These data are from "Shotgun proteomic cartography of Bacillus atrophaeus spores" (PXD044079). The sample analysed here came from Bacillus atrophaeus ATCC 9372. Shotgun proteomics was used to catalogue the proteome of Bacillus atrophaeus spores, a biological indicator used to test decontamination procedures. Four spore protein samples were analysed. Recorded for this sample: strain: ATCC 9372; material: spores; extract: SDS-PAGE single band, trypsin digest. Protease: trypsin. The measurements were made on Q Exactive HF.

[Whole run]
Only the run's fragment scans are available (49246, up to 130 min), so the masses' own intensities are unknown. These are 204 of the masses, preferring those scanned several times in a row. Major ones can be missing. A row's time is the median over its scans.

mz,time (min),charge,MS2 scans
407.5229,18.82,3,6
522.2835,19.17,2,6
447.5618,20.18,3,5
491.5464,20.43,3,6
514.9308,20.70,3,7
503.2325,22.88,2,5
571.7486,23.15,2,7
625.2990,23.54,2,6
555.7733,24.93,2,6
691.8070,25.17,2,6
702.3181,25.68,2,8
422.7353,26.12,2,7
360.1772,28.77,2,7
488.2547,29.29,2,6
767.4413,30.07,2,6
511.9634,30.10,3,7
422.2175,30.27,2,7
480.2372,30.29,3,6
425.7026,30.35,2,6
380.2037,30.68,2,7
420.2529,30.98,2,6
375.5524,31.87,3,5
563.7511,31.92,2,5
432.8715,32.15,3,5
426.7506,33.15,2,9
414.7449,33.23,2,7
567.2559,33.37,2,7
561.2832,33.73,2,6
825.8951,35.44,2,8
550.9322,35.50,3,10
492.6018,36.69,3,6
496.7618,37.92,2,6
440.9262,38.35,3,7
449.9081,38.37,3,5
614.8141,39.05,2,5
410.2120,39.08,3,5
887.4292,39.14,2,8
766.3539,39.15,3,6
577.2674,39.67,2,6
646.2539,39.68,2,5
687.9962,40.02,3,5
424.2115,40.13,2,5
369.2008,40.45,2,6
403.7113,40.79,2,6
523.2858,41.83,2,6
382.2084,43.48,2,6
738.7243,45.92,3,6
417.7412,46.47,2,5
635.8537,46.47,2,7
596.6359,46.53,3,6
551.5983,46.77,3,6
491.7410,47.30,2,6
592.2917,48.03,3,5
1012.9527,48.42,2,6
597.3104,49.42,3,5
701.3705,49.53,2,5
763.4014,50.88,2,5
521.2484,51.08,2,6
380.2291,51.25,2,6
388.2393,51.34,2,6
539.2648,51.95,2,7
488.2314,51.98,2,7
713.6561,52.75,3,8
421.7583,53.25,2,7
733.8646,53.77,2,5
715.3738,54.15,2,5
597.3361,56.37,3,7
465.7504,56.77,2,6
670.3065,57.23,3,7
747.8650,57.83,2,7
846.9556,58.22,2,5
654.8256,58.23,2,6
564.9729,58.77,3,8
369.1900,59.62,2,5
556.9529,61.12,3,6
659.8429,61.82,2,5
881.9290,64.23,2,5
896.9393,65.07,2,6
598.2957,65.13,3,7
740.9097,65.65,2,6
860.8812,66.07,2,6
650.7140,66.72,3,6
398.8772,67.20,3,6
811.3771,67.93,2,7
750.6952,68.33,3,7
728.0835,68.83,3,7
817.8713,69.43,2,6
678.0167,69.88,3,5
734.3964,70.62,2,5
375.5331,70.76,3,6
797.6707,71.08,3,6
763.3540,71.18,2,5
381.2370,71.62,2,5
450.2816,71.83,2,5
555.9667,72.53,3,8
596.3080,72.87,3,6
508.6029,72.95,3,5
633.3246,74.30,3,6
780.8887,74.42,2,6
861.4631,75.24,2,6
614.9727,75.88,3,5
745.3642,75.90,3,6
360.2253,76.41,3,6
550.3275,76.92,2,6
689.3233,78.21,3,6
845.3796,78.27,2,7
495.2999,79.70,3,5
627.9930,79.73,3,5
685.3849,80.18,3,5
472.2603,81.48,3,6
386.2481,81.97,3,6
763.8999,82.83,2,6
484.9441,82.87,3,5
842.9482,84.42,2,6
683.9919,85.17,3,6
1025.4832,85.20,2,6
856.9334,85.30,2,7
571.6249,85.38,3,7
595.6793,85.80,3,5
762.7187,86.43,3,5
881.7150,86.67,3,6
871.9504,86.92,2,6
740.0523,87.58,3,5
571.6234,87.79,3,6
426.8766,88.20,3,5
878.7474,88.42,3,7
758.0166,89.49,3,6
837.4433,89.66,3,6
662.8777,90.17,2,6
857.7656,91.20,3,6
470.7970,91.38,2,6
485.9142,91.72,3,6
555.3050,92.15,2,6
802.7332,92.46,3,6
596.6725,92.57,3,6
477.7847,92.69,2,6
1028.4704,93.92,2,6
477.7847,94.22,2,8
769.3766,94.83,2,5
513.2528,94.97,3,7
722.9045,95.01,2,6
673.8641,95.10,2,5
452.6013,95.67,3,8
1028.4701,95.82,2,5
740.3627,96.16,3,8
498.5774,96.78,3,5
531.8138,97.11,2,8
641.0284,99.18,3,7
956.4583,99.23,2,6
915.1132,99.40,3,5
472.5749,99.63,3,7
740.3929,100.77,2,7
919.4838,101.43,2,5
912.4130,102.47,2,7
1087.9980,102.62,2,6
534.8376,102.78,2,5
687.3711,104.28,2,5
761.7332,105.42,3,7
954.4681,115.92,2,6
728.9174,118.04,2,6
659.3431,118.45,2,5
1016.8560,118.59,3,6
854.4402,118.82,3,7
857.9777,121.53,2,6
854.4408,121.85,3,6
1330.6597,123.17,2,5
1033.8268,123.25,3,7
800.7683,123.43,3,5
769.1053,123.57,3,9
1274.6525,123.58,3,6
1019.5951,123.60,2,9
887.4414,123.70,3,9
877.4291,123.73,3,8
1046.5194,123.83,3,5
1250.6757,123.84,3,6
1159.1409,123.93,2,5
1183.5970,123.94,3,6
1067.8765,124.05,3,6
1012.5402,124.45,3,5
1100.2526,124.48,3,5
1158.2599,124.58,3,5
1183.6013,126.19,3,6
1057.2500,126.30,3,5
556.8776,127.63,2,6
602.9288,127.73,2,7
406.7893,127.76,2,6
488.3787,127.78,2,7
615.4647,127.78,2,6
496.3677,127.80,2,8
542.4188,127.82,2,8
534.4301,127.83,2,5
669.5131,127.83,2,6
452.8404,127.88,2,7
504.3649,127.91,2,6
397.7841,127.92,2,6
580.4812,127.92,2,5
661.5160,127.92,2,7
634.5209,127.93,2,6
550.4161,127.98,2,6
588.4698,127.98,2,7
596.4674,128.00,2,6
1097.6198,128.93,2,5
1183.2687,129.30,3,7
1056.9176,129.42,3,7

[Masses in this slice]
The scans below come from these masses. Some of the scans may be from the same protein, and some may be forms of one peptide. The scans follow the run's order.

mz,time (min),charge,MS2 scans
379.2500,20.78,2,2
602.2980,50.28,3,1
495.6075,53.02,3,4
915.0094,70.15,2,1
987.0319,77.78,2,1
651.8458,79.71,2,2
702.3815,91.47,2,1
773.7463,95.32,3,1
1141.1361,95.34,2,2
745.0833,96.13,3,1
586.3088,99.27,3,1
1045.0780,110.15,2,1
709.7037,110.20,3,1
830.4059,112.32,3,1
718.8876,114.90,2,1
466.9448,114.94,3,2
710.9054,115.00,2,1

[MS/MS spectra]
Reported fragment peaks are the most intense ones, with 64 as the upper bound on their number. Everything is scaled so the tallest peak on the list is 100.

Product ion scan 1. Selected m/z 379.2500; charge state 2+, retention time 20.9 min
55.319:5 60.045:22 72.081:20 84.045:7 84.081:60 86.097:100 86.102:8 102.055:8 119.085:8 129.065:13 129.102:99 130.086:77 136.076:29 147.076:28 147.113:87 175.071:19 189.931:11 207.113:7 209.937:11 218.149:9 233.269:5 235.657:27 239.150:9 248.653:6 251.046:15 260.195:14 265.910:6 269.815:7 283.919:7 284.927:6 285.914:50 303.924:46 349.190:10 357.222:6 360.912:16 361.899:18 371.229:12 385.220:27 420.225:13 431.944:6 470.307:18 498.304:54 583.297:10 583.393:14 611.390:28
Proposed peptide: not identified

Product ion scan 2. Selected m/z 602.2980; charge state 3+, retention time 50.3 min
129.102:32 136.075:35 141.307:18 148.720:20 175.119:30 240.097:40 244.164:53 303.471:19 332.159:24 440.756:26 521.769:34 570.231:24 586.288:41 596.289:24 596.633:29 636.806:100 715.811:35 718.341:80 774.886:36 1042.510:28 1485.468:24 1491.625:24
Proposed peptide: QQLYTEDDANNRLPK
Conf.: good
Other possibilities: none
Source protein: a variant or close relative of Thiamine/molybdopterin biosynthesis ThiF/MoeB-like protein (BATR1942_03495, A0ABN3Z9S9)
Ions assigned:
244.16: y2
1042.51: y9
521.77: y9²⁺
586.29: y10²⁺
636.81: y11²⁺
718.34: y12²⁺
774.89: y13²⁺
129.10: y1-H2O
240.10: b2-NH3
715.81: b12-H2O²⁺
596.29: p-H2O³⁺
596.63: p-NH3³⁺
136.08: imm Y

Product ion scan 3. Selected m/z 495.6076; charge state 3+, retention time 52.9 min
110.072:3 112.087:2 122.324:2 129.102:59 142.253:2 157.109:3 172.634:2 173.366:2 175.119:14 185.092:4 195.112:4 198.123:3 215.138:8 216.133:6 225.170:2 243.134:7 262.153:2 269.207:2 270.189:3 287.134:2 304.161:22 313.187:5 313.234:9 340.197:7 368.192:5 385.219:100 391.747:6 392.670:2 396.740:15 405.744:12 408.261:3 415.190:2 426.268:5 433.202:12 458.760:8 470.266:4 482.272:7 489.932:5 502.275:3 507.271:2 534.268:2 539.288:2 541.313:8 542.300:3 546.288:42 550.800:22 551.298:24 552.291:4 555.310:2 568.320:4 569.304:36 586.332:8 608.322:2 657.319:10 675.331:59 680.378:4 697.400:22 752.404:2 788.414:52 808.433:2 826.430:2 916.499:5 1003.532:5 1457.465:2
Proposed peptide: RIDPSKLELEER
Conf.: firm
Other possibilities: none
Source protein: Small ribosomal subunit protein uS5 (rpsE, A0ABM5M3T8)
Ions assigned:
175.12: y1
304.16: y2
433.20: y3
546.29: y4
675.33: y5
788.41: y6
458.76: y7²⁺
1003.53: y8
502.28: y8²⁺
550.80: y9²⁺
270.19: b2
385.22: b3
482.27: b4
569.30: b5
697.40: b6
405.74: b7²⁺
470.27: b8²⁺
157.11: y1-H2O
287.13: y2-NH3
415.19: y3-H2O
657.32: y5-H2O
368.19: b3-NH3
551.30: b5-H2O
680.38: b6-NH3
340.20: b6-H2O²⁺
396.74: b7-H2O²⁺
541.31: a5
489.93: p-NH3³⁺
185.09: internal PS
198.12: internal SK-H2O
215.14: internal LE-CO
216.13: internal SK
243.13: internal LE
313.19: internal PSK
426.27: internal PSKL
555.31: internal PSKLE
112.09: imm R-NH3

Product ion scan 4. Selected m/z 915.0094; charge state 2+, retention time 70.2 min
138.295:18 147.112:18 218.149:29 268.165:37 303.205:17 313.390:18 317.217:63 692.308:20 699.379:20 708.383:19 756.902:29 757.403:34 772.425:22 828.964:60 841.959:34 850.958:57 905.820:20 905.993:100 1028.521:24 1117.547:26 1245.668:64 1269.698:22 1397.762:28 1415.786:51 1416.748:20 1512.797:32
Proposed peptide: ATLQGLSELKRAEDVAK
Conf.: firm
Other possibilities: none
Source protein: Small ribosomal subunit protein uS5 (rpsE, A0ABM5M3T8)
Ions assigned:
147.11: y1
218.15: y2
317.22: y3
1245.67: y11
1415.79: y13
708.38: y13²⁺
772.43: y14²⁺
828.96: y15²⁺
1397.76: b13
699.38: b13²⁺
1512.80: b14
756.90: b14²⁺
841.96: b16²⁺
268.17: b3-H2O
905.99: p-H2O²⁺
757.40: b14²⁺+i

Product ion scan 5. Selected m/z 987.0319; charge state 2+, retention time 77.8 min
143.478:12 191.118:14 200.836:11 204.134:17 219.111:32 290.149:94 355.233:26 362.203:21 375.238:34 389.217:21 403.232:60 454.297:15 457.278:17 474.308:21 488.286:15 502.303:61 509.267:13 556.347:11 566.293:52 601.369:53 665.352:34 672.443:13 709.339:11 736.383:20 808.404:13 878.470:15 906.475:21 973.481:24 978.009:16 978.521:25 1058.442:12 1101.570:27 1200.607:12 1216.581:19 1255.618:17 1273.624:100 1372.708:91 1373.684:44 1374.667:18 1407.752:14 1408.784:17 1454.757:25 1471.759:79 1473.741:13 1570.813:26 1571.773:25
Proposed peptide: FAALVVVGDKNGHVGFGTGK
Conf.: firm
Other possibilities: none
Source protein: Small ribosomal subunit protein uS5 (rpsE, A0ABM5M3T8)
Ions assigned:
204.13: y2
362.20: y4
509.27: y5
566.29: y6
665.35: y7
973.48: y10
1101.57: y11
1273.62: y13
1372.71: y14
1471.76: y15
736.38: y15²⁺
1570.81: y16
219.11: b2
290.15: b3
403.23: b4
502.30: b5
601.37: b6
1407.75: b14
1255.62: y13-H2O
1454.76: y15-NH3
191.12: a2
375.24: a4
474.31: a5
978.01: p-H2O²⁺
978.52: p-NH3²⁺
355.23: internal AALV

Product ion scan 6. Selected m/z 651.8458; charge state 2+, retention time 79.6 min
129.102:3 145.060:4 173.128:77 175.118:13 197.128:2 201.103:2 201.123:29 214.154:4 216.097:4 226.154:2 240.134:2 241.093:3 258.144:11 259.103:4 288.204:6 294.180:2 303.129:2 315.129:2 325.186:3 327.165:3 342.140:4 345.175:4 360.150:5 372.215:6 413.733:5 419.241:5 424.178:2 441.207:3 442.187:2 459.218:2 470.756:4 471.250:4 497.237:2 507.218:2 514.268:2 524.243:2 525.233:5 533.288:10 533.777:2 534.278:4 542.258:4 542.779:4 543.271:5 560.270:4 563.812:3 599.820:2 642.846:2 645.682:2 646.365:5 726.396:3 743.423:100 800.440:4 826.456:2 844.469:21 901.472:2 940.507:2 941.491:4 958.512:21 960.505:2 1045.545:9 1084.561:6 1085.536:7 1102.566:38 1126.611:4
Proposed peptide: SLGSNTPINMIR
Conf.: firm
Other possibilities: none
Source protein: Small ribosomal subunit protein uS5 (rpsE, A0ABM5M3T8)
Ions assigned:
175.12: y1
288.20: y2
419.24: y3
533.29: y4
646.37: y5
743.42: y6
372.22: y6²⁺
844.47: y7
958.51: y8
1045.55: y9
1102.57: y10
201.12: b2
258.14: b3
345.18: b4
459.22: b5
560.27: b6
726.40: y6-NH3
826.46: y7-H2O
413.73: y7-H2O²⁺
940.51: y8-H2O
941.49: y8-NH3
470.76: y8-H2O²⁺
471.25: y8-NH3²⁺
514.27: y9-H2O²⁺
1084.56: y10-H2O
1085.54: y10-NH3
542.78: y10-H2O²⁺
543.27: y10-NH3²⁺
599.82: y11-NH3²⁺
240.13: b3-H2O
327.17: b4-H2O
441.21: b5-H2O
442.19: b5-NH3
542.26: b6-H2O
173.13: a2
642.85: p-H2O²⁺
145.06: internal GS
216.10: internal NT
241.09: internal GSN-H2O
259.10: internal GSN
303.13: internal SNT
325.19: internal PIN
360.15: internal GSNT

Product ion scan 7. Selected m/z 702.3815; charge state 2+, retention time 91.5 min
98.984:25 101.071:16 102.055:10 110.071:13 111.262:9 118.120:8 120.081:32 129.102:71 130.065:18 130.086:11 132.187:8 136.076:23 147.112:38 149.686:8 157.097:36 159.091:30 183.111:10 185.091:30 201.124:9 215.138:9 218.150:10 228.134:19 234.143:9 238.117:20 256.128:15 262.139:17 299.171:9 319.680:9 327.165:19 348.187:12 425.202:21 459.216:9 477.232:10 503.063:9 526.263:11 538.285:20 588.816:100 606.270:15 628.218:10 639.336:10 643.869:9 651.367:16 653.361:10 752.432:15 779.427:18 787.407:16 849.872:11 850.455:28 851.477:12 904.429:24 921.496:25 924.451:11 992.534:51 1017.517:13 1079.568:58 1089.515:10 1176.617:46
Proposed peptide: AGVPSAAAQLLYDK
Conf.: firm
Other possibilities: none
Source protein: UvrABC system protein C (uvrC, A0ABM5LZI5)
Ions assigned:
147.11: y1
262.14: y2
425.20: y3
538.29: y4
651.37: y5
779.43: y6
850.46: y7
921.50: y8
992.53: y9
1079.57: y10
1176.62: y11
588.82: y11²⁺
228.13: b3
129.10: y1-H2O
130.09: y1-NH3
101.07: a2
157.10: internal GV
185.09: internal PS
238.12: internal PSA-H2O
256.13: internal PSA
327.17: internal PSAA
526.26: internal PSAAAQ
136.08: imm Y

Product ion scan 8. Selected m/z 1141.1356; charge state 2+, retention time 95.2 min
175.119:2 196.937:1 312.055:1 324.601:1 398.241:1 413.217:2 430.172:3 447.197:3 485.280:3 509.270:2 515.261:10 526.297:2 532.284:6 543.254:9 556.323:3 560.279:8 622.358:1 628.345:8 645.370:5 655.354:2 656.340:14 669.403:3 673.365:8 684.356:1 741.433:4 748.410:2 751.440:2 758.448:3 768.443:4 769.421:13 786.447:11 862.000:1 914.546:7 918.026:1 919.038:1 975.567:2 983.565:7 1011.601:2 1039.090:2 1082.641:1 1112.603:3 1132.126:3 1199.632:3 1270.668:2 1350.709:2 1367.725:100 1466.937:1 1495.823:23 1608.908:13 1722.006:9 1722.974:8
Proposed peptide: FGAGNILLKPASEGTGVIAGGPVR
Conf.: firm
Other possibilities: none
Source protein: Small ribosomal subunit protein uS5 (rpsE, A0ABM5M3T8)
Ions assigned:
175.12: y1
485.28: y5
556.32: y6
669.40: y7
983.57: y11
1112.60: y12
1199.63: y13
1270.67: y14
1367.73: y15
684.36: y15²⁺
1495.82: y16
748.41: y16²⁺
1608.91: y17
1722.01: y18
918.03: y19²⁺
1039.09: y22²⁺
447.20: b5
560.28: b6
673.37: b7
786.45: b8
914.55: b9
1011.60: b10
1082.64: b11
751.44: y8-NH3
1350.71: y15-NH3
430.17: b5-NH3
543.25: b6-NH3
655.35: b7-H2O
656.34: b7-NH3
768.44: b8-H2O
769.42: b8-NH3
532.28: a6
645.37: a7
1132.13: p-H2O²⁺
398.24: internal GNIL

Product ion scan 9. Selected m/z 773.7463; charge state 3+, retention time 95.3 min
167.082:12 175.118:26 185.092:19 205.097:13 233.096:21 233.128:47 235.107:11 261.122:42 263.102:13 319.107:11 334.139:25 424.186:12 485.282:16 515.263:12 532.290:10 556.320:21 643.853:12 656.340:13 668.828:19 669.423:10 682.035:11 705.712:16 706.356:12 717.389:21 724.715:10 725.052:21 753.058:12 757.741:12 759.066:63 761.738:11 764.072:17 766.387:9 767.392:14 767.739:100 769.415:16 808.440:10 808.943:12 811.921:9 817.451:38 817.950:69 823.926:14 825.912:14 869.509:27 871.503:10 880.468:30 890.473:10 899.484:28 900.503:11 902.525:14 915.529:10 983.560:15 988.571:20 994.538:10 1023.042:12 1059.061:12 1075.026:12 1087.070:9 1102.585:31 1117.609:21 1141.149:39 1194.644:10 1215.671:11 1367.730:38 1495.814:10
Proposed peptide: FGAGNILLKPASEGTGVIAGGPVR plus a potassium ion in place of a proton (+37.956 Da), site not determined
Conf.: tentative
Other possibilities: none
Source protein: Small ribosomal subunit protein uS5 (rpsE, A0ABM5M3T8), if the peptide is right
Ions assigned:
175.12: y1
485.28: y5
556.32: y6
983.56: y11
767.39: y16²⁺
823.93: y17²⁺
880.47: y18²⁺
682.04: y21³⁺
705.71: y22³⁺
724.72: y23³⁺
205.10: b2
668.83: b13²⁺
825.91: b17²⁺
656.34: b7-NH3
769.42: b8-NH3
767.74: p-H2O³⁺
725.05: y23³⁺+i

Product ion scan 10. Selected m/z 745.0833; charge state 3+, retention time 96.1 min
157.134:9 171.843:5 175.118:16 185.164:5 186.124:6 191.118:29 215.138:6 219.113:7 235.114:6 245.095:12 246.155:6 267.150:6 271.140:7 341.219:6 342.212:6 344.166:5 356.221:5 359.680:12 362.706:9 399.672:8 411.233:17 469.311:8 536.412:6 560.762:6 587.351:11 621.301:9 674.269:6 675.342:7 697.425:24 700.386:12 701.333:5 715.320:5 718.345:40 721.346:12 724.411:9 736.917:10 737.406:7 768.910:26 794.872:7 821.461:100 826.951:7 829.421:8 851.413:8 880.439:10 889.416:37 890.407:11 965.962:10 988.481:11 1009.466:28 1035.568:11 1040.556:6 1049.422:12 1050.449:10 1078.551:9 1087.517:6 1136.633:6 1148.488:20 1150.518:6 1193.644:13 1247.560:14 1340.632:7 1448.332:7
Proposed peptide: KNLIEVPM[+15.9949]VGTTIPHEIIGR
Conf.: good
Other possibilities: none
Source protein: Small ribosomal subunit protein uS5 (rpsE, A0ABM5M3T8)
Ions assigned:
175.12: y1
587.35: y5
724.41: y6
362.71: y6²⁺
821.46: y7
411.23: y7²⁺
1136.63: y10
1193.64: y11
768.91: y14²⁺
356.22: b3
469.31: b4
697.43: b6
1040.56: b9
341.22: internal NLI
Probable co-eluting peptide: DFTTQHDFGVVVGNPPYGER, 3+, precursor 745.69. Ions: y6 718.35, y8 889.42, y9 988.48, b9 1049.42, b10 1148.49, b11 1247.56

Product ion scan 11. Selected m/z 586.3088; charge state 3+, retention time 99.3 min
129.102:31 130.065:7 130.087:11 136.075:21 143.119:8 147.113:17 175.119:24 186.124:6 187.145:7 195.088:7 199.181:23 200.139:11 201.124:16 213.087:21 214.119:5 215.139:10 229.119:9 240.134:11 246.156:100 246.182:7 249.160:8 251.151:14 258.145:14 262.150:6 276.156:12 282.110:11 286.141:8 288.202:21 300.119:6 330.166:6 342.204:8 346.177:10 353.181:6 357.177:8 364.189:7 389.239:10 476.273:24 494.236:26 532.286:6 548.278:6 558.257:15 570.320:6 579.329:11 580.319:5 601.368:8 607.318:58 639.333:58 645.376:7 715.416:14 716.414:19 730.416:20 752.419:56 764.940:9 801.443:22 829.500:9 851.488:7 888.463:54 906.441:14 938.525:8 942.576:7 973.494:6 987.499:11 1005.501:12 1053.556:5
Proposed peptide: LHQDLPDSVLYSLEK
Conf.: firm
Other possibilities: none
Source protein: Hydrolase (BATR1942_13555, A0ABM5M0S5)
Ions assigned:
147.11: y1
276.16: y2
389.24: y3
476.27: y4
639.33: y5
752.42: y6
851.49: y7
938.53: y8
1053.56: y9
251.15: b2
494.24: b4
607.32: b5
906.44: b8
1005.50: b9
129.10: y1-H2O
130.09: y1-NH3
258.15: y2-H2O
987.50: b9-H2O
579.33: a5
282.11: internal PDS-H2O
300.12: internal PDS
330.17: internal SLE
346.18: internal LYS-H2O
357.18: internal QDL
364.19: internal LYS
136.08: imm Y

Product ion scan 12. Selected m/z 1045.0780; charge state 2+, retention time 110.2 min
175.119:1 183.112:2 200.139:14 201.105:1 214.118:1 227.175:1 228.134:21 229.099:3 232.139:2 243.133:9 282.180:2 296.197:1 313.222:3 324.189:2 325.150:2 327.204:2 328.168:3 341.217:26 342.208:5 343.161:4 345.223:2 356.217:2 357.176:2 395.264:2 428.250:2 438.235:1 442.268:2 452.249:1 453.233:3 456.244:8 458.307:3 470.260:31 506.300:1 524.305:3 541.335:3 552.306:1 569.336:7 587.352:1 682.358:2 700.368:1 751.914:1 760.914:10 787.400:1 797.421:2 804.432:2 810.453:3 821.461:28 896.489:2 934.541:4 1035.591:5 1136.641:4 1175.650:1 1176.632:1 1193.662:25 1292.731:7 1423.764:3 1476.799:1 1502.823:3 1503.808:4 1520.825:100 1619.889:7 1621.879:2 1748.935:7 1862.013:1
Against scan 10, this peptide measures about 144.09 Da lighter. Shared peaks include scan 10's y1, y5, y7, y10 and y11. Shifted by that mass: that scan's b9 to 896.49 (b8 here).
Proposed peptide: NLIEVPMVGTTIPHEIIGR
Conf.: firm
Other possibilities: none
Source protein: Small ribosomal subunit protein uS5 (rpsE, A0ABM5M3T8)
Ions assigned:
175.12: y1
232.14: y2
345.22: y3
458.31: y4
587.35: y5
821.46: y7
934.54: y8
1035.59: y9
1136.64: y10
1193.66: y11
1292.73: y12
1423.76: y13
1520.83: y14
760.91: y14²⁺
1619.89: y15
810.45: y15²⁺
1748.94: y16
1862.01: y17
228.13: b2
341.22: b3
470.26: b4
797.42: b7
896.49: b8
804.43: y7-NH3
1175.65: y11-H2O
1176.63: y11-NH3
1503.81: y14-NH3
324.19: b3-NH3
452.25: b4-H2O
453.23: b4-NH3
552.31: b5-NH3
200.14: a2
313.22: a3
442.27: a4
201.11: internal PM-CO
227.18: internal LI
229.10: internal PM
243.13: internal IE
328.17: internal VPM
356.22: internal LIE

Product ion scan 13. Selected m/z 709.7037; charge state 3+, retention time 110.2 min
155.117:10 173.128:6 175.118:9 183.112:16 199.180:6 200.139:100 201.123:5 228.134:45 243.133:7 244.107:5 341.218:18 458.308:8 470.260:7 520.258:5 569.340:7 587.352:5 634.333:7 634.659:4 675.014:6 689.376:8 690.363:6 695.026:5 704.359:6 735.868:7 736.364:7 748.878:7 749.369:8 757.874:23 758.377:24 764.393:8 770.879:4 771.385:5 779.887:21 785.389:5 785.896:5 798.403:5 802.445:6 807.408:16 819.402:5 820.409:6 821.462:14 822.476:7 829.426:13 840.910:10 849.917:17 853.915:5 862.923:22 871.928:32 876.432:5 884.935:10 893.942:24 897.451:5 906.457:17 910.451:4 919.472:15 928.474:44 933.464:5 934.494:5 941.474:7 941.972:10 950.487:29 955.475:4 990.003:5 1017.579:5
Proposed peptide: unknown

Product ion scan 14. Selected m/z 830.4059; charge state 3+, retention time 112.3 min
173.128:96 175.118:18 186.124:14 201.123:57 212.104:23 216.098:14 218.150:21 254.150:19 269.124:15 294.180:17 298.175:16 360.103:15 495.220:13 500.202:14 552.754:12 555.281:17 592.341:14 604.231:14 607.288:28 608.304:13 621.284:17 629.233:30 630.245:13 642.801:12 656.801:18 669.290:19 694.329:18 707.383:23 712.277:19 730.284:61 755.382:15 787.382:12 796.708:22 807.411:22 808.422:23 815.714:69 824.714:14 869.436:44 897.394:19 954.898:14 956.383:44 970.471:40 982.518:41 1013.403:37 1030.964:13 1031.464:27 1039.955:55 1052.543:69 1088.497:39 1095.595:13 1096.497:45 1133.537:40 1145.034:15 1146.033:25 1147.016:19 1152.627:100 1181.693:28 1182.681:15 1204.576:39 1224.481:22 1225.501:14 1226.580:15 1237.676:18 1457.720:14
Proposed peptide: SLIDDEMIDGYGKPFTDGQIFK
Conf.: good
Other possibilities: none
Source protein: Hydrolase (BATR1942_13555, A0ABM5M0S5)
Ions assigned:
294.18: y2
592.34: y5
707.38: y6
808.42: y7
1052.54: y9
1237.68: y11
1457.72: y13
1088.50: y19²⁺
1145.03: y20²⁺
201.12: b2
173.13: a2
824.71: p-NH3³⁺
360.10: internal DDE

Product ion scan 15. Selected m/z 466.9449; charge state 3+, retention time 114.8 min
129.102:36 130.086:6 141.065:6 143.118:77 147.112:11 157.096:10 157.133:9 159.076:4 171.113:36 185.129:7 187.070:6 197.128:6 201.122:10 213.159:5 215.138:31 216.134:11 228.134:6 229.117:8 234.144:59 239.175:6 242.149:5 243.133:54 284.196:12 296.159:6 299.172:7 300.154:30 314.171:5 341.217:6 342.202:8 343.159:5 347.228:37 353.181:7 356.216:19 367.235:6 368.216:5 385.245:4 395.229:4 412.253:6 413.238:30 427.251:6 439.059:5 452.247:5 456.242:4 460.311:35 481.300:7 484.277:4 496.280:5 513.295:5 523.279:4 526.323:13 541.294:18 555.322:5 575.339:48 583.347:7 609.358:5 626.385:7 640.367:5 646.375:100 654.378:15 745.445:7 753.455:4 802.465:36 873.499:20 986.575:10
Proposed peptide: AVLELAGVADILSK
Conf.: firm
Other possibilities: none
Source protein: Small ribosomal subunit protein uS5 (rpsE, A0ABM5M3T8)
Ions assigned:
147.11: y1
234.14: y2
347.23: y3
460.31: y4
575.34: y5
646.38: y6
745.45: y7
802.47: y8
873.50: y9
171.11: b2
284.20: b3
413.24: b4
526.32: b5
654.38: b7
753.46: b8
129.10: y1-H2O
130.09: y1-NH3
216.13: y2-H2O
395.23: b4-H2O
143.12: a2
385.25: a4
626.39: a7
157.10: internal GV
157.13: internal LA-CO
159.08: internal AD-CO
185.13: internal LA
187.07: internal AD
201.12: internal LS
213.16: internal VL
215.14: internal LE-CO
228.13: internal AGV
229.12: internal DI
242.15: internal LAG
243.13: internal LE
296.16: internal ELA-H2O
299.17: internal AGVA
300.15: internal ADI
314.17: internal ELA
341.22: internal LAGV
342.20: internal VLE
343.16: internal GVAD
356.22: internal LEL
427.25: internal LELA

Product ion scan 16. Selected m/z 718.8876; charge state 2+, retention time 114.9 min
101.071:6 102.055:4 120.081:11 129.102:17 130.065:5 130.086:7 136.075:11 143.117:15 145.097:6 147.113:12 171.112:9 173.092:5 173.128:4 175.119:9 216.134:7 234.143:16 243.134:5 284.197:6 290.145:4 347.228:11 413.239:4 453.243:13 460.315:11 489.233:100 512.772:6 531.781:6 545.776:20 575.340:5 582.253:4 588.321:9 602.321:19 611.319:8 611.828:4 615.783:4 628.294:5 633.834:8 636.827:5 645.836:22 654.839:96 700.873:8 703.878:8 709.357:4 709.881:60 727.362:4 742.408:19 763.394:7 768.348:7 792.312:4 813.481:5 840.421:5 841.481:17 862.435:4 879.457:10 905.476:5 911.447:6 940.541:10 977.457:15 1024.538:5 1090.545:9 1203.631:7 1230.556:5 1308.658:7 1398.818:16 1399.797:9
Proposed peptide: no peptide assigned

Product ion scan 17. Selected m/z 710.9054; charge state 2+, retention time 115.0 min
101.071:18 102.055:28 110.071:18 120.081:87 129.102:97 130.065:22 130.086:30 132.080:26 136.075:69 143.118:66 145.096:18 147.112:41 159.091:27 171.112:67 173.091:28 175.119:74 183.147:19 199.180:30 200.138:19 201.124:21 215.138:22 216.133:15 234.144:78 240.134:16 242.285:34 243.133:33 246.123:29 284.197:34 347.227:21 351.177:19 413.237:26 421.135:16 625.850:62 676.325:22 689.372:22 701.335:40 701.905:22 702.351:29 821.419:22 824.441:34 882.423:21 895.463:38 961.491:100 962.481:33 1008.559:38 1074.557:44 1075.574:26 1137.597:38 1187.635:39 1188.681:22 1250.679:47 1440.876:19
Against scan 15, this peptide measures about 21.98 Da heavier. The peaks in common include scan 15's b2, b3, b4, y1, y2 and y3. Shifted by that mass: that scan's y8 to 824.44.
Proposed peptide: AVLELAGVADILSK with a sodium ion in place of a proton (+21.982 Da) (unlocalised)
Conf.: good
Other possibilities: none
Source protein: Small ribosomal subunit protein uS5 (rpsE, A0ABM5M3T8)
Ions assigned:
147.11: y1
234.14: y2
347.23: y3
824.44: y8
1008.56: y10
1137.60: y11
1250.68: y12
625.85: y12²⁺
171.11: b2
284.20: b3
413.24: b4
961.49: b10
129.10: y1-H2O
130.09: y1-NH3
216.13: y2-H2O
143.12: a2
102.06: imm E

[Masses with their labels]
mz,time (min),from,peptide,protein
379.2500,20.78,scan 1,unassigned,-
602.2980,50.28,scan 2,QQLYTEDDANNRLPK,a variant or close relative of Thiamine/molybdopterin biosynthesis ThiF/MoeB-like protein (A0ABN3Z9S9)
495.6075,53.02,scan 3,RIDPSKLELEER,rpsE
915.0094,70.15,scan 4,ATLQGLSELKRAEDVAK,rpsE
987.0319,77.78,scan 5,FAALVVVGDKNGHVGFGTGK,rpsE
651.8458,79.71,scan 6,SLGSNTPINMIR,rpsE
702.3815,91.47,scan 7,AGVPSAAAQLLYDK,uvrC
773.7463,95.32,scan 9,FGAGNILLKPASEGTGVIAGGPVR with a potassium ion in place of a proton (+37.956 Da); the site is not settled (only a guess),"rpsE, if the peptide is right"
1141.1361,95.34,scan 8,FGAGNILLKPASEGTGVIAGGPVR,rpsE
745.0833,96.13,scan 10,KNLIEVPM[+15.9949]VGTTIPHEIIGR,rpsE
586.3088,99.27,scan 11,LHQDLPDSVLYSLEK,Hydrolase (A0ABM5M0S5)
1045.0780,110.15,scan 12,NLIEVPMVGTTIPHEIIGR,rpsE
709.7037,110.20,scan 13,unassigned,-
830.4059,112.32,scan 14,SLIDDEMIDGYGKPFTDGQIFK,Hydrolase (A0ABM5M0S5)
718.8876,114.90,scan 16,unassigned,-
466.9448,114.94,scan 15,AVLELAGVADILSK,rpsE
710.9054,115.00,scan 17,"AVLELAGVADILSK, carrying a sodium ion in place of a proton (+21.982 Da) at an undetermined site",rpsE

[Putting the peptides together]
- Scans 3, 4, 5, 6, 8, 10, 12, 15 and 17: 8 peptides of Small ribosomal subunit protein uS5 (rpsE, A0ABM5M3T8). These scans cover residues 3-14, 33-52 and 69-155 of its 166 residues. Scan 9 may belong here too.
- Scans 11 and 14: 2 peptides of Hydrolase (BATR1942_13555, A0ABM5M0S5). These scans cover residues 172-193 and 237-251 of its 273 residues.